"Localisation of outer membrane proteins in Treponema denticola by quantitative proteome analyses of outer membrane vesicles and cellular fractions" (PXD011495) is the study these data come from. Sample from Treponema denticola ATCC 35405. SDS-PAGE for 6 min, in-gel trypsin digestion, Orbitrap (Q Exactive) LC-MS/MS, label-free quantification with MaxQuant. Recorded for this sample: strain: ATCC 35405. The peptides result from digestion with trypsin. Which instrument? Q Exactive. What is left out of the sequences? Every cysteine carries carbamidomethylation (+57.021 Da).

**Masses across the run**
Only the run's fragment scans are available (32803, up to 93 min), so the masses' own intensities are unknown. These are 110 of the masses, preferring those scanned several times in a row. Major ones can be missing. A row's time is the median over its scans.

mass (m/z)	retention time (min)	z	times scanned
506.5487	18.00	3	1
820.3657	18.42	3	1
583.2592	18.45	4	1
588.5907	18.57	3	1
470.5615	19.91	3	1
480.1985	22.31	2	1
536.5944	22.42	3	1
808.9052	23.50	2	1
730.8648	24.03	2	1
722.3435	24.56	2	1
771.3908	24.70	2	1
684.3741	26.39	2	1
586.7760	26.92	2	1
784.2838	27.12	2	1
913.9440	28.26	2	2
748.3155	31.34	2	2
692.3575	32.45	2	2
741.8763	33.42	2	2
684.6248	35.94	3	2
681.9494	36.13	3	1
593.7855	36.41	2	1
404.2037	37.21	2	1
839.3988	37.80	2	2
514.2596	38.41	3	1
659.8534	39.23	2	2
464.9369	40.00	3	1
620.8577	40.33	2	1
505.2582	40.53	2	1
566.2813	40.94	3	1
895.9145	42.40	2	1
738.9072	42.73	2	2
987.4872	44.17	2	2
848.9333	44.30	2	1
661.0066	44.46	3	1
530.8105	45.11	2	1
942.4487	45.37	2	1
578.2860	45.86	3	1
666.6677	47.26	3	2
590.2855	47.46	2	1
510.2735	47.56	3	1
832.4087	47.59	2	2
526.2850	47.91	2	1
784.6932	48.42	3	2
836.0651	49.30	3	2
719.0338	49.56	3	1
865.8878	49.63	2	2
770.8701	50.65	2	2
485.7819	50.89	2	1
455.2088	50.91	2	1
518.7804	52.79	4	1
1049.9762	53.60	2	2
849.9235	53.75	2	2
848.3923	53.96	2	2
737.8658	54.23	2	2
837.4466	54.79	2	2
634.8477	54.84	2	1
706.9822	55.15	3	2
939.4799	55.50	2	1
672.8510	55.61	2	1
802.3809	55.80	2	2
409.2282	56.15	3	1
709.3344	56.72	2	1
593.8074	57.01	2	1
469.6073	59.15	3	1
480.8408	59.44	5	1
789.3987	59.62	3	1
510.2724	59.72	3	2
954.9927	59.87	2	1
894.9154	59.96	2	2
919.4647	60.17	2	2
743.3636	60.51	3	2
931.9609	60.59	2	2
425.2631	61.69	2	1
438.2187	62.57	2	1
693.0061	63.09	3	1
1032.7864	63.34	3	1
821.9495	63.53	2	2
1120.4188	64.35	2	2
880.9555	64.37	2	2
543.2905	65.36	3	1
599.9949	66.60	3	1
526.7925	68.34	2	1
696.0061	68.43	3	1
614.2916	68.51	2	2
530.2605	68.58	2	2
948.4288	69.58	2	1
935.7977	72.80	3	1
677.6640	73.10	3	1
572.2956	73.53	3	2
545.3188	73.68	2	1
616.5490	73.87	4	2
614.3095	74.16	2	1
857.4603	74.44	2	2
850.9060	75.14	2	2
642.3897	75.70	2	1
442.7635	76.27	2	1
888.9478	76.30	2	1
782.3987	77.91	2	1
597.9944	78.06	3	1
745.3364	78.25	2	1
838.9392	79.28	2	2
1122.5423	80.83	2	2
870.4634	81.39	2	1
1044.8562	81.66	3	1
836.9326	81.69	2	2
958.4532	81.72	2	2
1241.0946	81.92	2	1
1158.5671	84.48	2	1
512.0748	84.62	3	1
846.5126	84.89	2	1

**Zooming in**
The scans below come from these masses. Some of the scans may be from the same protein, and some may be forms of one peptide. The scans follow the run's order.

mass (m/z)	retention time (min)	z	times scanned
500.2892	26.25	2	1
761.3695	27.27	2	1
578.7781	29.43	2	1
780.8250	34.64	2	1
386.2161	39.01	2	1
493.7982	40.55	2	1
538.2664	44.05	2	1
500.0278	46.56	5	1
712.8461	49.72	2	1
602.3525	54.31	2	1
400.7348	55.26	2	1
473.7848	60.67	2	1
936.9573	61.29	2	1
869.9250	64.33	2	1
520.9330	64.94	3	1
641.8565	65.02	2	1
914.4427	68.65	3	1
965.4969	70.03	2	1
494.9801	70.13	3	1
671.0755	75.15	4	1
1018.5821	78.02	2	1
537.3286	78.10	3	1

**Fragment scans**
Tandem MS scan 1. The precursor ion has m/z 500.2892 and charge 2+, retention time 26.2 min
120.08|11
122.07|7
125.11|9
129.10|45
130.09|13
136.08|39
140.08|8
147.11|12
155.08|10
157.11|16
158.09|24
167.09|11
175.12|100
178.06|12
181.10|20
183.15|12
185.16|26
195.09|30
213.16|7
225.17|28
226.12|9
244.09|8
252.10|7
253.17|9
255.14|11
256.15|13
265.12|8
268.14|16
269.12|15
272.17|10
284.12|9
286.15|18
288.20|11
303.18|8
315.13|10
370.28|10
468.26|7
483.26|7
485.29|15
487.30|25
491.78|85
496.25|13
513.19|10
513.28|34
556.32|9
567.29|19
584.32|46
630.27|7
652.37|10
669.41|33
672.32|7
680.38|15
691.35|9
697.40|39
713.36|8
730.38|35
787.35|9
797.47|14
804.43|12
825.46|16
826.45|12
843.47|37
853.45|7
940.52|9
Fragment assignments:
y(1)	175.12
y(2)	303.18
y(4)	487.30
y(6)	730.38
y(7)	843.47
b(4)	513.28
b(5)	584.32
b(6)	697.40
b(7)	825.46
y(1)-H2O	157.11
y(1)-NH3	158.09
y(2)-NH3	286.15
y(6)-NH3	713.36
y(7)-NH3	826.45
b(2)-NH3	253.17
b(4)-NH3	496.25
b(5)-NH3	567.29
b(6)-NH3	680.38
a(4)	485.29
a(5)	556.32
a(6)	669.41
a(7)	797.47
precursor-NH3^2	491.78
NE internal	244.09
NEA internal	315.13
Possible peptides:
  RLNEALQR | 99%
From: Uncharacterized protein (TDE_1530, Q73MH8)

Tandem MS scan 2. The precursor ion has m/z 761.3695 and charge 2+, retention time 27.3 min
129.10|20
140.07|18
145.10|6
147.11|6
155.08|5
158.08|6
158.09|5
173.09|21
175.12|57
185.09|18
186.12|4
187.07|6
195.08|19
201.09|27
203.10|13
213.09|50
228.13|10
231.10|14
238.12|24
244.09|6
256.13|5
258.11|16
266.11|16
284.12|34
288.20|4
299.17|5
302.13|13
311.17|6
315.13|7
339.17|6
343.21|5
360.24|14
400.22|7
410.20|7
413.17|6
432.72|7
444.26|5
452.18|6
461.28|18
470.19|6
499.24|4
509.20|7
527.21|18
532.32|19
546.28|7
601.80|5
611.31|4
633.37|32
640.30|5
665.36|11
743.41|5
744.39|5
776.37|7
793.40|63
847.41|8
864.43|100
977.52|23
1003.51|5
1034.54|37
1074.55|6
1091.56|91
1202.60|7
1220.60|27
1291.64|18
Fragment assignments:
y(1)	175.12
y(3)	360.24
y(4)	461.28
y(5)	532.32
y(6)	633.37
y(7)	793.40
y(8)	864.43
y(8)^2	432.72
y(9)	977.52
y(10)	1034.54
y(11)	1091.56
y(11)^2	546.28
y(12)	1220.60
y(13)	1291.64
b(2)	231.10
b(3)	302.13
y(1)-NH3	158.09
y(3)-NH3	343.21
y(4)-NH3	444.26
y(7)-NH3	776.37
y(8)-NH3	847.41
y(11)-NH3	1074.55
y(12)-H2O	1202.60
y(12)-H2O^2	601.80
b(2)-H2O	213.09
b(3)-H2O	284.12
b(4)-H2O	413.17
b(5)-H2O	470.19
b(6)-H2O	527.21
b(7)-H2O	640.30
a(2)	203.10
TA-CO internal	145.10
TA-H2O internal	155.08
TA internal	173.09
GK internal	186.12
EG internal	187.07
AE internal	201.09
GGL internal	228.13
EGG internal	244.09
AEG internal	258.11
GGLA internal	299.17
AEGG internal	315.13
Possible peptides:
  ETAEGGLACTATGKR | 99%
From: L-serine dehydratase (sdhA, Q73MK2)

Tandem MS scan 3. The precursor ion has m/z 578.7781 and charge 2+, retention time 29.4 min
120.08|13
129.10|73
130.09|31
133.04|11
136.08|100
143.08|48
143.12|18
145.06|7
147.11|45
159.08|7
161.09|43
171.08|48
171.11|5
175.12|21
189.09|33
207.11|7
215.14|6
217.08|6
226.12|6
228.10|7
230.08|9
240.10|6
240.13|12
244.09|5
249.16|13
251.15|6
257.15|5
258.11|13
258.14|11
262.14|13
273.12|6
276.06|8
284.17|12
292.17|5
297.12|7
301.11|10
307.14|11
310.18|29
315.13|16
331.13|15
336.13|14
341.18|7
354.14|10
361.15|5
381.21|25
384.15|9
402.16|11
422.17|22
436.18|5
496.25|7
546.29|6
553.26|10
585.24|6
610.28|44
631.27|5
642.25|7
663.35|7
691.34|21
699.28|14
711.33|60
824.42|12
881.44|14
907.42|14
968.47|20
Fragment assignments:
y(1)	147.11
y(2)	310.18
y(3)	381.21
y(4)	496.25
y(5)	553.26
y(6)	610.28
y(7)	711.33
y(8)	824.42
y(9)	881.44
y(10)	968.47
b(2)	189.09
y(1)-H2O	129.10
y(1)-NH3	130.09
y(2)-H2O	292.17
b(2)-H2O	171.08
b(3)-H2O	258.11
b(4)-H2O	315.13
a(2)	161.09
GL-CO internal	143.12
SG internal	145.06
TG internal	159.08
GL internal	171.11
LT internal	215.14
GGD internal	230.08
SGL-H2O internal	240.13
GDA internal	244.09
SGL internal	258.14
GGDA internal	301.11
TGGD internal	331.13
Imm-Y	136.08
Possible peptides:
  STSGLTGGDAYK | 99%
From: L-serine dehydratase (sdhA, Q73MK2)
Looks chimeric with: YLREETDEGGYCDK [z=3] - y(2) 262.14, y(3) 422.17, y(4) 585.24, y(5) 642.25, b(5) 691.34, y(6) 699.28, b(7) 907.42

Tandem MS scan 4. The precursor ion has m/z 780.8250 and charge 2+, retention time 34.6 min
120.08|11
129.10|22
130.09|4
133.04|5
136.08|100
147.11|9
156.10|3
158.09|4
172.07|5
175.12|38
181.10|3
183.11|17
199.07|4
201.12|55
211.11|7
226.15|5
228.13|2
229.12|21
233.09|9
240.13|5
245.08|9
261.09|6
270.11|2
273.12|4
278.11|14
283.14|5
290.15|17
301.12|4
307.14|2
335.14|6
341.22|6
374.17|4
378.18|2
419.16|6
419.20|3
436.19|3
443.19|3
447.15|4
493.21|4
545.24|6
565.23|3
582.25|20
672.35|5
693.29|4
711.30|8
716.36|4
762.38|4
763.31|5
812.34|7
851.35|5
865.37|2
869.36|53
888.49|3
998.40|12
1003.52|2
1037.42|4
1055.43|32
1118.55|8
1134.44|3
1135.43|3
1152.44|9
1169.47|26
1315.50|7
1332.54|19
Fragment assignments:
y(1)	175.12
y(2)	290.15
y(4)	582.25
y(5)	711.30
y(6)	812.34
y(7)	869.36
y(8)	998.40
y(9)	1055.43
y(10)	1169.47
y(11)	1332.54
b(2)	229.12
y(1)-NH3	158.09
y(2)-NH3	273.12
y(4)-NH3	565.23
y(5)-H2O	693.29
y(7)-H2O	851.35
y(9)-H2O	1037.42
y(10)-NH3	1152.44
y(11)-NH3	1315.50
b(2)-H2O	211.11
b(3)-H2O	374.17
b(5)-H2O	545.24
a(2)	201.12
NG internal	172.07
ED internal	245.08
YN internal	278.11
NGE internal	301.12
YNG internal	335.14
Imm-Y	136.08
Possible peptides:
  EVYNGEGTEYEDR | 99%
From: Uncharacterized protein (TDE_1555, Q73MF3)

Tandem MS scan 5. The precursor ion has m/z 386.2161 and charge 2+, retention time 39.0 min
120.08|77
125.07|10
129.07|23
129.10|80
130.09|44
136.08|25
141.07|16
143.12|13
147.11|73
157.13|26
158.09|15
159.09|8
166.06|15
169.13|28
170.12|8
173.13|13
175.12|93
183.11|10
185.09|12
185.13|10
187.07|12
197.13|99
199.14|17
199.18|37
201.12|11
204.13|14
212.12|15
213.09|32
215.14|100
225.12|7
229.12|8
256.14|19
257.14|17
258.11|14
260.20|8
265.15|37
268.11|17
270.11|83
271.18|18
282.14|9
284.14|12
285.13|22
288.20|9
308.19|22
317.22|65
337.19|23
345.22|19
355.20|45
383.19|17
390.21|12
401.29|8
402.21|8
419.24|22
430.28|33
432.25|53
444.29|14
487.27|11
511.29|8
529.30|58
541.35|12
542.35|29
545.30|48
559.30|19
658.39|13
Fragment assignments:
y(1)	147.11
y(2)	260.20
y(3)	317.22
y(4)	432.25
y(5)	529.30
y(5)^2	265.15
y(1)-H2O	129.10
y(1)-NH3	130.09
y(5)-H2O	511.29
y(5)-H2O^2	256.14
b(2)-H2O	225.12
a(2)	215.14
PDG internal	270.11
LPDG internal	383.19
Possible peptides:
  ELPDGLK | 98%
From: Uncharacterized protein (TDE_1530, Q73MH8)

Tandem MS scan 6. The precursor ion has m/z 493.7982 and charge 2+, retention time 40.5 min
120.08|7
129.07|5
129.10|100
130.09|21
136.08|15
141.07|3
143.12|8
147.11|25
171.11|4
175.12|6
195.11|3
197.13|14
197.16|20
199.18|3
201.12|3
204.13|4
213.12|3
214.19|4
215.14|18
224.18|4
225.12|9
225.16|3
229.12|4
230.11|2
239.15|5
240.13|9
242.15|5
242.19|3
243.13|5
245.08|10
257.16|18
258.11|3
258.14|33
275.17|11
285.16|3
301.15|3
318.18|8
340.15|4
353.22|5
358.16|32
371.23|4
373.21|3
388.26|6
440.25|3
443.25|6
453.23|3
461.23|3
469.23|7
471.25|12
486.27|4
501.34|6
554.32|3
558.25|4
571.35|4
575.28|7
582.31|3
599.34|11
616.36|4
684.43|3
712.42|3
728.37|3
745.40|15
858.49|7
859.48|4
Fragment assignments:
y(1)	147.11
y(2)	275.17
y(3)	388.26
y(4)	501.34
y(5)	616.36
y(6)	745.40
y(6)^2	373.21
y(7)	858.49
b(2)	242.19
b(3)	371.23
b(5)	599.34
b(6)	712.42
y(1)-H2O	129.10
y(1)-NH3	130.09
y(2)-H2O	257.16
y(2)-NH3	258.14
y(6)-NH3	728.37
b(2)-H2O	224.18
b(2)-NH3	225.16
b(3)-H2O	353.22
b(4)-NH3	469.23
b(5)-NH3	582.31
a(2)	214.19
a(5)	571.35
a(6)	684.43
IED-H2O internal	340.15
IED internal	358.16
IEDL internal	471.25
Possible peptides:
  KIEDLIQK | 99%
From: L-serine dehydratase (sdhA, Q73MK2)

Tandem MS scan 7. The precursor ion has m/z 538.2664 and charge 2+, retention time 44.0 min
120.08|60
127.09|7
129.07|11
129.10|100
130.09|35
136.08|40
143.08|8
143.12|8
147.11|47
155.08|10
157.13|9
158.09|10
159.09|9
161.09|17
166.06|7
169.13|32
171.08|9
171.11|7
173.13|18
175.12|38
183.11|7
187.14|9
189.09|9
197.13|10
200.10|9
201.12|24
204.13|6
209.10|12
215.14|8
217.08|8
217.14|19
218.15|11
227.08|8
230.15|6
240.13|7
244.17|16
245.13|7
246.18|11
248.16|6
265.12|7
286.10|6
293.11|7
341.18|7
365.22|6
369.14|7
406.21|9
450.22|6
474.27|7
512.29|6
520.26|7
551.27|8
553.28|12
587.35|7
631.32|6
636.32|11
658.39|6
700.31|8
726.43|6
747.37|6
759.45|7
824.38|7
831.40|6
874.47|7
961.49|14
Fragment assignments:
y(1)	147.11
y(2)	244.17
y(5)	631.32
y(7)	831.40
b(2)	245.13
y(1)-H2O	129.10
y(1)-NH3	130.09
y(3)-NH3	341.18
b(6)-H2O	700.31
a(2)	217.14
Imm-W	159.09
Possible peptides:
  IMAEWSNPK | 70%
From: Transcriptional regulator, TetR family (TDE_1365, Q73MZ1), if the peptide is right

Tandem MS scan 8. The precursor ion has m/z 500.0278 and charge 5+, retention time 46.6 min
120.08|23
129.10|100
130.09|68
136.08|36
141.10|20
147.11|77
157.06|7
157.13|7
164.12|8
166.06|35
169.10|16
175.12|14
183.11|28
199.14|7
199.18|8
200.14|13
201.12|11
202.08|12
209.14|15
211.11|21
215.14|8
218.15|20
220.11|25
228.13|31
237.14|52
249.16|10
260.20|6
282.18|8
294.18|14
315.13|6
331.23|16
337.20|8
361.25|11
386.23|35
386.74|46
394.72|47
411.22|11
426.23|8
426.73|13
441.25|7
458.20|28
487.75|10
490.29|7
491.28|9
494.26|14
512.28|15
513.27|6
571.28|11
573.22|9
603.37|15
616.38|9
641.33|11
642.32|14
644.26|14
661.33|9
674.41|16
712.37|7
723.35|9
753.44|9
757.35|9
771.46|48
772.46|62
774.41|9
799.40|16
Fragment assignments: no assignments
Possible peptides: none found
Seems to contain ions of: INPALETIK [z=2] - y(1) 147.11, b(2) 228.13, y(2) 260.20, y(3) 361.25, y(4) 490.29, y(5) 603.37, y(6) 674.41, y(7) 771.46

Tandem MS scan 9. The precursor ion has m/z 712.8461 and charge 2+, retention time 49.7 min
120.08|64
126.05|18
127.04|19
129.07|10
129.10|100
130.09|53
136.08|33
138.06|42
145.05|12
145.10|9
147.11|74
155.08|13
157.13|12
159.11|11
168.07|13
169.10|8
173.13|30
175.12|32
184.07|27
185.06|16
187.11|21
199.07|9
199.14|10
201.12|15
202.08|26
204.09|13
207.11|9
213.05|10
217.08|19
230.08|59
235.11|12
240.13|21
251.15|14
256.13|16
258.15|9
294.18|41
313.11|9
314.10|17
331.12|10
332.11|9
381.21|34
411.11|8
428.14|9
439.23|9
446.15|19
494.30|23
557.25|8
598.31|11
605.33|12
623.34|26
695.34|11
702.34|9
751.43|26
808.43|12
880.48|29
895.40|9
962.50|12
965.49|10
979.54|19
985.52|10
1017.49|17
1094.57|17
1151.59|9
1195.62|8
Fragment assignments:
y(1)	147.11
y(2)	294.18
y(3)	381.21
y(4)	494.30
y(5)	623.34
y(6)	751.43
y(7)	880.48
y(8)	979.54
y(9)	1094.57
y(10)	1195.62
y(10)^2	598.31
b(2)	230.08
b(3)	331.12
b(4)	446.15
y(1)-H2O	129.10
y(1)-NH3	130.09
y(5)-H2O	605.33
b(2)-NH3	213.05
b(3)-H2O	313.11
b(3)-NH3	314.10
b(4)-H2O	428.14
b(10)-H2O^2	557.25
a(2)	202.08
LS-CO internal	173.13
DT-H2O internal	199.07
LS internal	201.12
SF-CO internal	207.11
DT internal	217.08
SF internal	235.11
EK-H2O internal	240.13
EK internal	258.15
DTD internal	332.11
Imm-F	120.08
Possible peptides:
  NDTDVEKELSFK | 99%
From: Uncharacterized protein (TDE_1555, Q73MF3)

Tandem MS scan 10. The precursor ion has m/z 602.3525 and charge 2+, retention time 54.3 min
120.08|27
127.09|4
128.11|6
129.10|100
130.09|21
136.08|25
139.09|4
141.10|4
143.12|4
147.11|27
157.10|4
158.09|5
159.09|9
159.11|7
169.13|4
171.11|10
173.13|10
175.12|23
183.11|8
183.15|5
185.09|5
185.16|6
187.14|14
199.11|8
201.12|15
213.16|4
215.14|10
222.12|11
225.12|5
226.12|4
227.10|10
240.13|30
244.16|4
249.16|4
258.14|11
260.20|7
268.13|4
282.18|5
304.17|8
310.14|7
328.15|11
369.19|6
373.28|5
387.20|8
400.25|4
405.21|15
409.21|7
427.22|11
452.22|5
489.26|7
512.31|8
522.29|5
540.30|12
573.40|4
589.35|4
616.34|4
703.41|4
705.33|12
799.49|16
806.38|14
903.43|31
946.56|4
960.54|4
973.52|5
Fragment assignments:
y(1)	147.11
y(2)	260.20
y(3)	373.28
y(5)	573.40
y(7)	799.49
y(7)^2	400.25
y(8)	946.56
b(2)	258.14
b(3)	405.21
y(1)-H2O	129.10
y(1)-NH3	130.09
b(2)-H2O	240.13
b(3)-H2O	387.20
PET-H2O internal	310.14
PET internal	328.15
PETV internal	427.22
PETVL internal	540.30
Imm-F	120.08
Possible peptides:
  EKFPETVLIK | 99%
From: Flavodoxin domain-containing protein (TDE_0261, Q73R31)

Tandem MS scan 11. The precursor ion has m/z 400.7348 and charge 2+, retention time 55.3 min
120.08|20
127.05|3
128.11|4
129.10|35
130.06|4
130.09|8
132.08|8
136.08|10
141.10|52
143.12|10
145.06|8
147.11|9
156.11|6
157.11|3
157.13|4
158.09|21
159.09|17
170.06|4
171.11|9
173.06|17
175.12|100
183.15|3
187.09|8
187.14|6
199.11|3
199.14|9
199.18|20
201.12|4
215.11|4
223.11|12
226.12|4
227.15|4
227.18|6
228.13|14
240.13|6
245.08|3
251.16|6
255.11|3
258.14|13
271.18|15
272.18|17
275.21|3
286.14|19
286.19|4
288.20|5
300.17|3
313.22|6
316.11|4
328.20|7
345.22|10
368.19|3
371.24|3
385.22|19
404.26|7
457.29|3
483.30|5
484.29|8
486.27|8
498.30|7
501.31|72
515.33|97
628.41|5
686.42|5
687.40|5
Fragment assignments:
y(1)	175.12
y(2)	288.20
y(3)	345.22
y(5)	515.33
y(6)	628.41
b(2)	173.06
b(3)	286.14
y(1)-H2O	157.11
y(1)-NH3	158.09
y(2)-NH3	271.18
y(3)-NH3	328.20
y(4)-NH3	385.22
y(5)-NH3	498.30
a(2)	145.06
a(3)	258.14
GL-CO internal	143.12
GL internal	171.11
LI-CO internal	199.18
LI internal	227.18
IGG internal	228.13
Possible peptides:
  DGLIGGLR | 70%
From: Uncharacterized protein (TDE_1530, Q73MH8), if the peptide is right

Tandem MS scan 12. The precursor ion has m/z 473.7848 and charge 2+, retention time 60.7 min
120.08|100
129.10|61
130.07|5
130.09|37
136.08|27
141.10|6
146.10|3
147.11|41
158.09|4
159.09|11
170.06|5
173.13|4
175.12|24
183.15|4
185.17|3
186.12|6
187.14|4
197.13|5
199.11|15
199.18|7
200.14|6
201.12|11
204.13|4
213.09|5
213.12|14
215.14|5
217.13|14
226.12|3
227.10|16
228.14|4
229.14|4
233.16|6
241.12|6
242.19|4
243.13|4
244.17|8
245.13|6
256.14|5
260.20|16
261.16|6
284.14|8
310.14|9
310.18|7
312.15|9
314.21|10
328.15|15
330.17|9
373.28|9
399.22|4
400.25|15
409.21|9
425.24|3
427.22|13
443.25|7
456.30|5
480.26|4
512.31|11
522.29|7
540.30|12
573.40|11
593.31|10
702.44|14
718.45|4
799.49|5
Relative to scan 10, the neutral mass is about 257.14 Da lighter. Recurring here: that scan's y(1), y(2), y(3), y(5), y(7) and y(7)^2.
Fragment assignments:
y(1)	147.11
y(2)	260.20
y(3)	373.28
y(5)	573.40
y(6)	702.44
y(7)	799.49
y(7)^2	400.25
b(2)	245.13
y(1)-H2O	129.10
y(1)-NH3	130.09
y(2)-H2O	242.19
a(2)	217.13
PET-H2O internal	310.14
ETV-H2O internal	312.15
TVL internal	314.21
PET internal	328.15
ETV internal	330.17
PETV internal	427.22
ETVL internal	443.25
PETVL internal	540.30
Imm-F	120.08
Possible peptides:
  FPETVLIK | 95%
From: Flavodoxin domain-containing protein (TDE_0261, Q73R31)

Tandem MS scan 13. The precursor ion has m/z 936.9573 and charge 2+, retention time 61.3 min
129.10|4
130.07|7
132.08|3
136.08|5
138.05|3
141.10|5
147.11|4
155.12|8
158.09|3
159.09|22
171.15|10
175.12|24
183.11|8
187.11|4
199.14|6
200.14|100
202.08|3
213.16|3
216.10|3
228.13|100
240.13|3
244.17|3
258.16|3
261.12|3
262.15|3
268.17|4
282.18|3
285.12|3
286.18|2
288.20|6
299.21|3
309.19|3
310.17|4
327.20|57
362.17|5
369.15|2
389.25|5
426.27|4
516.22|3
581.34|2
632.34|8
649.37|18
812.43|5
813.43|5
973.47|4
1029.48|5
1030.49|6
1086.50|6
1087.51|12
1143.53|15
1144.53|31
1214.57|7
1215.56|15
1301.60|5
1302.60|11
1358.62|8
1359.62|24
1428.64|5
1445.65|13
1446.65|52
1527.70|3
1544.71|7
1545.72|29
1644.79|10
Fragment assignments:
y(1)	175.12
y(2)	288.20
y(3)	389.25
y(5)	649.37
y(6)	812.43
y(8)	1029.48
y(9)	1086.50
y(10)	1143.53
y(11)	1214.57
y(12)	1301.60
y(13)	1358.62
y(14)	1445.65
y(15)	1544.71
b(2)	228.13
b(3)	327.20
b(4)	426.27
y(1)-NH3	158.09
y(5)-NH3	632.34
y(15)-NH3	1527.70
b(3)-H2O	309.19
b(3)-NH3	310.17
a(2)	200.14
a(3)	299.21
VV-CO internal	171.15
VS internal	187.11
VV internal	199.14
IV internal	213.16
GSA internal	216.10
YP internal	261.12
VVS-H2O internal	268.17
VVS internal	286.18
PYT internal	362.17
Imm-Y	136.08
y(6) 13C	813.43
y(8) 13C	1030.49
y(9) 13C	1087.51
y(10) 13C	1144.53
y(11) 13C	1215.56
y(12) 13C	1302.60
y(13) 13C	1359.62
y(14) 13C	1446.65
y(15) 13C	1545.72
Possible peptides:
  NIVVSGSAGGGCYPYTLR with an M+2 precursor | 90%
From: Uncharacterized protein (TDE_1555, Q73MF3)

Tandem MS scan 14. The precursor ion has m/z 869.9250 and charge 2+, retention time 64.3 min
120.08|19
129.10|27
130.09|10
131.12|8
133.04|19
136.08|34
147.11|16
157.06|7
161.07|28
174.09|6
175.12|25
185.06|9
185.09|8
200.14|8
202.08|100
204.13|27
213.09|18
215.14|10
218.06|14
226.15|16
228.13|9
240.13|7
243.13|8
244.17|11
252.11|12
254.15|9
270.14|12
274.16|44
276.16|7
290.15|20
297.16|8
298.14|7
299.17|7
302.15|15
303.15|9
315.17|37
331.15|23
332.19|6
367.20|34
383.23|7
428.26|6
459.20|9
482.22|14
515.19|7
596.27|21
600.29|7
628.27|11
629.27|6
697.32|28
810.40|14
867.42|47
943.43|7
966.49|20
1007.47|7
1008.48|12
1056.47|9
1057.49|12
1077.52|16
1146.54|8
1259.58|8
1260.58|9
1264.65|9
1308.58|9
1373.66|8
Fragment assignments:
y(1)	147.11
y(2)	204.13
y(3)	367.20
y(4)	482.22
y(5)	596.27
y(6)	697.32
y(7)	810.40
y(8)	867.42
y(9)	966.49
y(12)	1264.65
b(2)	202.08
b(3)	315.17
y(1)-H2O	129.10
y(1)-NH3	130.09
y(10)-NH3	1077.52
b(2)-NH3	185.06
b(3)-H2O	297.16
b(3)-NH3	298.14
b(5)-NH3	515.19
b(6)-NH3	628.27
a(2)	174.09
NL-CO internal	200.14
LT internal	215.14
CG internal	218.06
NL internal	228.13
GLQ internal	299.17
CGLQ internal	459.20
Imm-C(cam)	133.04
Imm-Y	136.08
Possible peptides:
  SNLCGLQVGLTNDYGK | 99%
From: Acetyltransferase, GNAT family (TDE_0222, Q73R69)

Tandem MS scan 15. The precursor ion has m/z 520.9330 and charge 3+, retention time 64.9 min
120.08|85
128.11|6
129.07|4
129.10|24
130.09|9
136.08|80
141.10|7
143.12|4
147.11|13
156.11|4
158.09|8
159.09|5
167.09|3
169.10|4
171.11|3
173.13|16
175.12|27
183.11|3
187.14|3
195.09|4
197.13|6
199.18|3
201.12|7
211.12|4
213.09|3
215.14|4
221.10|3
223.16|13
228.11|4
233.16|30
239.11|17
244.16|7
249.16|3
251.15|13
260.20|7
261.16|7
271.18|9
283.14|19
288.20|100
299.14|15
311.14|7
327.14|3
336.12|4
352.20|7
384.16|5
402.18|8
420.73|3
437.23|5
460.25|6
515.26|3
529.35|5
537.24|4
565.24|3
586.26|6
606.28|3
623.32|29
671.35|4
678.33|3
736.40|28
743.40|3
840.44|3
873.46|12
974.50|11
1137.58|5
Fragment assignments:
y(1)	175.12
y(2)	288.20
y(4)	460.25
y(5)	623.32
y(6)	736.40
y(7)	873.46
y(7)^2	437.23
y(8)	974.50
y(9)	1137.58
b(2)	261.16
y(1)-NH3	158.09
y(2)-NH3	271.18
y(5)-NH3	606.28
a(2)	233.16
precursor-NH3^3	515.26
TH-CO internal	211.12
TH-H2O internal	221.10
HI-CO internal	223.16
TH internal	239.11
HI internal	251.15
FY-CO internal	283.14
YY-CO internal	299.14
FY internal	311.14
YY internal	327.14
YGD internal	336.12
THI internal	352.20
YTH-H2O internal	384.16
YTH internal	402.18
YYTH internal	565.24
Imm-F	120.08
Imm-Y	136.08
Possible peptides:
  IFYYTHIYGDLR | 99%
From: Uncharacterized protein (TDE_1530, Q73MH8)

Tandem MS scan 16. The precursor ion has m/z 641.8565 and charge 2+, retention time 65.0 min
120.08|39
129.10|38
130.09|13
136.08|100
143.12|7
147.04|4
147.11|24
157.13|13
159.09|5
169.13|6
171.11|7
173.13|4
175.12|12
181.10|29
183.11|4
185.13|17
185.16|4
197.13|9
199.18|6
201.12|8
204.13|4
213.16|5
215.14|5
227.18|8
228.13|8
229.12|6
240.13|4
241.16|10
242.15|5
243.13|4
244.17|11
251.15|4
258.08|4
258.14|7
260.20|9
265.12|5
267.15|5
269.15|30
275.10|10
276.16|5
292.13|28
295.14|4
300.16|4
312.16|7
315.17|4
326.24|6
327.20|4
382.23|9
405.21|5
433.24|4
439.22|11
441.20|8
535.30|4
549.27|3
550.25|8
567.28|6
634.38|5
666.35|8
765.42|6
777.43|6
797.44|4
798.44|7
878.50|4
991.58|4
Fragment assignments:
y(1)	147.11
y(2)	276.16
y(3)	439.22
y(4)	567.28
y(5)	666.35
y(6)	765.42
y(7)	878.50
y(8)	991.58
b(2)	292.13
b(3)	405.21
y(1)-H2O	129.10
y(1)-NH3	130.09
y(2)-H2O	258.14
y(4)-H2O	549.27
y(4)-NH3	550.25
b(2)-NH3	275.10
LLV internal	326.24
VVQ internal	327.20
Imm-Y	136.08
Possible peptides:
  YQLLVVQYEK | 99%
From: Conserved domain protein (TDE_1556, Q73MF2)

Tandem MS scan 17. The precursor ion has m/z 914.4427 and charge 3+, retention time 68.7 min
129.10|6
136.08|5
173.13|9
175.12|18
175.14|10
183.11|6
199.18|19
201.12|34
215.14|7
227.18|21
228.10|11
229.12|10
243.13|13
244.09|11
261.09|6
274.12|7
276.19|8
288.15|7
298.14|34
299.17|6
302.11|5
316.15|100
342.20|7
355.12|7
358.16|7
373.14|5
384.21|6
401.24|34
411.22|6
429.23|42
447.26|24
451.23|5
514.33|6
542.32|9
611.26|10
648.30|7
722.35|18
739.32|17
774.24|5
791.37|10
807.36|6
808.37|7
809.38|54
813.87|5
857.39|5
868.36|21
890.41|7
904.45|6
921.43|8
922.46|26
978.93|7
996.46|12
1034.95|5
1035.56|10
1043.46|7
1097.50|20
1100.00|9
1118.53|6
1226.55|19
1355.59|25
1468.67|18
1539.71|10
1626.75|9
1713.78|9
Fragment assignments:
y(1)	175.12
y(3)	451.23
y(4)	611.26
y(5)	739.32
y(6)	868.36
y(7)	996.46
y(8)	1097.50
y(9)	1226.55
y(10)	1355.59
y(11)	1468.67
y(12)	1539.71
y(13)	1626.75
y(13)^2	813.87
y(14)	1713.78
y(14)^2	857.39
y(16)^2	978.93
y(17)^2	1043.46
y(18)^2	1100.00
b(2)	201.12
b(3)	316.15
b(4)	429.23
b(5)	542.32
y(17)-NH3^2	1034.95
b(2)-H2O	183.11
b(3)-H2O	298.14
b(4)-H2O	411.22
a(2)	173.13
a(3)	288.15
a(4)	401.24
a(5)	514.33
II-CO internal	199.18
LE-CO internal	215.14
II internal	227.18
DI internal	229.12
LE internal	243.13
DQ internal	244.09
DII internal	342.20
EDQ-H2O internal	355.12
LED internal	358.16
EDQ internal	373.14
Possible peptides:
  ISDIILEDQSSALEETKEQCFER with an M+1 precursor | 99%
From: L-serine dehydratase (sdhA, Q73MK2)

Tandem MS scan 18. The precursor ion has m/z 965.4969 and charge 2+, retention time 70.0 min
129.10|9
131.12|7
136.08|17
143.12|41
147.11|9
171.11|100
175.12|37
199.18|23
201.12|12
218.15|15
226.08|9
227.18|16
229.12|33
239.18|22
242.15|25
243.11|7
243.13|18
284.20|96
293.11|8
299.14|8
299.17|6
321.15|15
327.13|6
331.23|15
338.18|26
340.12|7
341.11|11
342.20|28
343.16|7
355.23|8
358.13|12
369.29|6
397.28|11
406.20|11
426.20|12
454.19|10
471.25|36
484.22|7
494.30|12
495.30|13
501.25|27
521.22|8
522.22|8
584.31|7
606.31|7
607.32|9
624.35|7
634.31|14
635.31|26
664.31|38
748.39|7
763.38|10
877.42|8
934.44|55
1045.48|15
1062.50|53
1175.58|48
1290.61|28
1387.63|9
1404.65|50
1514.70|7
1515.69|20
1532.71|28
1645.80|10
Fragment assignments:
y(1)	175.12
y(2)	338.18
y(3)	501.25
y(4)	664.31
y(5)	763.38
y(6)	877.42
y(7)	934.44
y(8)	1062.50
y(9)	1175.58
y(10)	1290.61
y(11)	1404.65
y(12)	1532.71
y(13)	1645.80
b(2)	171.11
b(3)	284.20
b(4)	397.28
y(2)-NH3	321.15
y(3)-NH3	484.22
y(8)-NH3	1045.48
y(11)-NH3	1387.63
y(12)-H2O	1514.70
y(12)-NH3	1515.69
a(2)	143.12
a(4)	369.29
LL-CO internal	199.18
DI-CO internal	201.12
LL internal	227.18
DI internal	229.12
LQ internal	242.15
QN internal	243.11
YY-CO internal	299.14
IQG internal	299.17
YY internal	327.13
NDI internal	343.16
LLQ internal	355.23
VYY internal	426.20
Imm-Y	136.08
Possible peptides:
  AVLLQNDIQGNVYYYR with an M+1 precursor | 99%
From: Uncharacterized protein (TDE_1555, Q73MF3)

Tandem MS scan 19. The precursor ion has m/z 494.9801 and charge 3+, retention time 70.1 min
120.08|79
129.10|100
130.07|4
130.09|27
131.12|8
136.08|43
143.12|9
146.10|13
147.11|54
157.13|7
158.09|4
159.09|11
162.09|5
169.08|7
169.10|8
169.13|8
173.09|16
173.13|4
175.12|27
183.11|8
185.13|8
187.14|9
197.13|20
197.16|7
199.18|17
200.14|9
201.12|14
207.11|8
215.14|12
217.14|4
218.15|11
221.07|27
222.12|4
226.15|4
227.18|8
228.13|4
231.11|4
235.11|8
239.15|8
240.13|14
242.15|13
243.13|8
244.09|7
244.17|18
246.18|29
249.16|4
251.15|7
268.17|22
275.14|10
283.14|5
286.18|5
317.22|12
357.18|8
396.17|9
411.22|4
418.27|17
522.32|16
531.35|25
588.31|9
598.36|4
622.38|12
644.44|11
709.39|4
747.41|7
Fragment assignments:
y(1)	147.11
y(2)	246.18
y(3)	317.22
y(4)	418.27
y(5)	531.35
y(6)	644.44
b(2)	242.15
y(1)-H2O	129.10
y(1)-NH3	130.09
y(4)-NH3^2	201.12
b(6)-NH3	709.39
ITA-H2O internal	268.17
ITA internal	286.18
IEN internal	357.18
Possible peptides:
  IQKIENLIITAVK | 99%
From: SnoaL-like domain-containing protein (TDE_1368, Q73MY8)

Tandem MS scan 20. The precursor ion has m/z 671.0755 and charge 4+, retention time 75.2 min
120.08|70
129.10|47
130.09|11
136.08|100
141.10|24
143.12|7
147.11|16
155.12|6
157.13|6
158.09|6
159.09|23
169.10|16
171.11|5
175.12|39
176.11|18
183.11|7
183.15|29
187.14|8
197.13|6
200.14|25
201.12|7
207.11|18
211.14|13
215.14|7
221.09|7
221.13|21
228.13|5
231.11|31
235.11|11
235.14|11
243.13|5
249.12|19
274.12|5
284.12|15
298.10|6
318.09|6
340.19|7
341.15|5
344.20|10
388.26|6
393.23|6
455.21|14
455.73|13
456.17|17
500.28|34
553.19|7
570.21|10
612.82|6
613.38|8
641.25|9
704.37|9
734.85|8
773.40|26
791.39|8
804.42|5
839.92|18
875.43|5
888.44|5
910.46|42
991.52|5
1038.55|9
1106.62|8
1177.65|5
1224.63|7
Fragment assignments:
y(1)	175.12
y(4)	500.28
y(6)	773.40
y(7)	910.46
y(7)^2	455.73
y(8)	1038.55
y(9)	1224.63
y(9)^2	612.82
y(11)^2	734.85
y(12)^2	791.39
y(13)^2	839.92
b(2)	249.12
y(1)-NH3	158.09
b(2)-H2O	231.11
b(3)-H2O	344.20
a(2)	221.13
PA-CO internal	141.10
PA internal	169.10
IP-CO internal	183.15
TI-CO internal	187.14
TI-H2O internal	197.13
IP internal	211.14
TI internal	215.14
IE internal	243.13
CL internal	274.12
PAD internal	284.12
HC internal	298.10
PIE internal	340.19
PADG internal	341.15
PIED internal	455.21
PADGD internal	456.17
PADGDN internal	570.21
Imm-F	120.08
Imm-W	159.09
Possible peptides:
  FTIPADGDNAPIEDWKHCLPLDR with an M+1 precursor | 95%
From: Uncharacterized protein (TDE_1530, Q73MH8)

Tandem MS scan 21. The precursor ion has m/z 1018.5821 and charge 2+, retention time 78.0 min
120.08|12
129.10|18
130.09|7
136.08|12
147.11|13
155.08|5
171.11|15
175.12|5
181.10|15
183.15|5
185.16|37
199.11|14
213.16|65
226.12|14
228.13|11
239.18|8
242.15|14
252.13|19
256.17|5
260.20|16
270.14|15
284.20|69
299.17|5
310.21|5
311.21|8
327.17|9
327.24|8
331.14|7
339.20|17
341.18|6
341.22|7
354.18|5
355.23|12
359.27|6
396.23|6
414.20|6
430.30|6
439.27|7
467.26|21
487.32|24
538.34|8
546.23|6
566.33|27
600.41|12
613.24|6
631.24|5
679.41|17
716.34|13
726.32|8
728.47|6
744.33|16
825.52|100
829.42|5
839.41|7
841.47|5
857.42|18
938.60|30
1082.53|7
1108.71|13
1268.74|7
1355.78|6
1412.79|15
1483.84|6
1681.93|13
Fragment assignments:
y(1)	147.11
y(2)	260.20
y(3)	359.27
y(4)	430.30
y(5)	487.32
y(6)	600.41
y(8)	728.47
y(9)	825.52
y(10)	938.60
y(12)	1108.71
y(13)	1268.74
y(14)	1355.78
y(15)	1412.79
y(16)	1483.84
y(18)	1681.93
y(18)^2	841.47
b(2)	213.16
b(3)	284.20
b(4)	355.23
y(1)-H2O	129.10
y(1)-NH3	130.09
a(2)	185.16
a(4)	327.24
PG internal	155.08
VA internal	171.11
PT-H2O internal	181.10
PT internal	199.11
PGA internal	226.12
GAV internal	228.13
VAA internal	242.15
APT-H2O internal	252.13
APT internal	270.14
GAIG internal	299.17
PTAG internal	327.17
CGI internal	331.14
VAAP internal	339.20
AAPT internal	341.18
IGAV internal	341.22
PTAGS internal	414.20
PGAIGA internal	467.26
Possible peptides:
  IVAAPTAGSCGILPGAIGAVLK | 99%
From: L-serine dehydratase (sdhA, Q73MK2)

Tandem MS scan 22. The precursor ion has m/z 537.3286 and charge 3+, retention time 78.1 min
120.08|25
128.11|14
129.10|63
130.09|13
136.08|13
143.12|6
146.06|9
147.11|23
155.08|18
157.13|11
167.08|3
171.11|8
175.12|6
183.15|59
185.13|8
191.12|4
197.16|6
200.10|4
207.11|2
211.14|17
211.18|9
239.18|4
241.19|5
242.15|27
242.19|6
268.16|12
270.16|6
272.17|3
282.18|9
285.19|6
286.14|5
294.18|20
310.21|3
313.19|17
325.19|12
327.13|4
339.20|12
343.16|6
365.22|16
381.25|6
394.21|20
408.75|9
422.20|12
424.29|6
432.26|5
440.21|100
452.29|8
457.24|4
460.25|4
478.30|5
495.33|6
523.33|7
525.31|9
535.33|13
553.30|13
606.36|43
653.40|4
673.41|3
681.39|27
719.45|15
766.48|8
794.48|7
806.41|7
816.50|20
Fragment assignments:
y(1)	147.11
y(2)	294.18
y(3)	365.22
y(4)	478.30
y(5)	535.33
y(5)^2	268.16
y(6)	606.36
y(7)	719.45
y(8)	816.50
y(8)^2	408.75
b(2)	242.19
b(7)	681.39
b(8)	794.48
y(1)-H2O	129.10
y(1)-NH3	130.09
a(7)	653.40
a(8)	766.48
IAG internal	242.15
PIA internal	282.18
LGD internal	286.14
AGLA internal	313.19
PGLG internal	325.19
PIAG internal	339.20
GLGD internal	343.16
IPGL internal	381.25
PGLGD internal	440.21
PIAGL internal	452.29
PGLGDI internal	553.30
Imm-F	120.08
Possible peptides:
  KIPGLGDIPIAGLAFK | 99%
From: Conserved domain protein (TDE_1556, Q73MF2)

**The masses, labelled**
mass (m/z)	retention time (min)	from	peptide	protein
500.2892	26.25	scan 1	RLNEALQR	Uncharacterized protein (Q73MH8)
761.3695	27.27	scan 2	ETAEGGLACTATGKR	sdhA
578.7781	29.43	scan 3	STSGLTGGDAYK	sdhA
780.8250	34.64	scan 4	EVYNGEGTEYEDR	Uncharacterized protein (Q73MF3)
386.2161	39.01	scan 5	ELPDGLK	Uncharacterized protein (Q73MH8)
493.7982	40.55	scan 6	KIEDLIQK	sdhA
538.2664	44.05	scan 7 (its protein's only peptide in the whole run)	IMAEWSNPK (uncertain)	Transcriptional regulator, TetR family (Q73MZ1), if the peptide is right (rests on one peptide)
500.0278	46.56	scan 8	unlabelled	-
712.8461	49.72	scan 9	NDTDVEKELSFK	Uncharacterized protein (Q73MF3)
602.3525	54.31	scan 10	EKFPETVLIK	Flavodoxin domain-containing protein (Q73R31)
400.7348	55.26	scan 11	DGLIGGLR (uncertain)	Uncharacterized protein (Q73MH8), if the peptide is right
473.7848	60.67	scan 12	FPETVLIK	Flavodoxin domain-containing protein (Q73R31)
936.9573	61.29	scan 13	NIVVSGSAGGGCYPYTLR with an M+2 precursor	Uncharacterized protein (Q73MF3)
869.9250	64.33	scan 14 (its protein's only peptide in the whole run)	SNLCGLQVGLTNDYGK	Acetyltransferase, GNAT family (Q73R69) (rests on one peptide)
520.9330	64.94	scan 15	IFYYTHIYGDLR	Uncharacterized protein (Q73MH8)
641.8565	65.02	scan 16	YQLLVVQYEK	Conserved domain protein (Q73MF2)
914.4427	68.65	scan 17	ISDIILEDQSSALEETKEQCFER with an M+1 precursor	sdhA
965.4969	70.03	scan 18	AVLLQNDIQGNVYYYR with an M+1 precursor	Uncharacterized protein (Q73MF3)
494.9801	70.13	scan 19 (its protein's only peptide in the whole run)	IQKIENLIITAVK	SnoaL-like domain-containing protein (Q73MY8) (rests on one peptide)
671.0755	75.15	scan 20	FTIPADGDNAPIEDWKHCLPLDR with an M+1 precursor	Uncharacterized protein (Q73MH8)
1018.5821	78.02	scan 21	IVAAPTAGSCGILPGAIGAVLK	sdhA
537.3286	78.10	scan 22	KIPGLGDIPIAGLAFK	Conserved domain protein (Q73MF2)

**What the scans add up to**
- Scans 1, 5, 15 and 20: 4 peptides of Uncharacterized protein (TDE_1530, Q73MH8). These scans cover residues 49-56, 157-168 and 212-241 of its 258 residues. Scan 11 may belong here too.
- Scans 2, 3, 6, 17 and 21: 5 peptides of L-serine dehydratase (sdhA, Q73MK2). These scans cover residues 8-15, 23-45, 67-78, 114-135 and 272-286 of its 296 residues.
- Scans 4, 9, 13 and 18: 4 peptides of Uncharacterized protein (TDE_1555, Q73MF3). These scans cover residues 79-91, 139-154, 213-224 and 230-247 of its 252 residues.
- Scans 10 and 12: 2 peptides of Flavodoxin domain-containing protein (TDE_0261, Q73R31). These scans cover residues 25-34 of its 152 residues.
- Scans 16 and 22: 2 peptides of Conserved domain protein (TDE_1556, Q73MF2). These scans cover residues 151-160 and 338-353 of its 400 residues.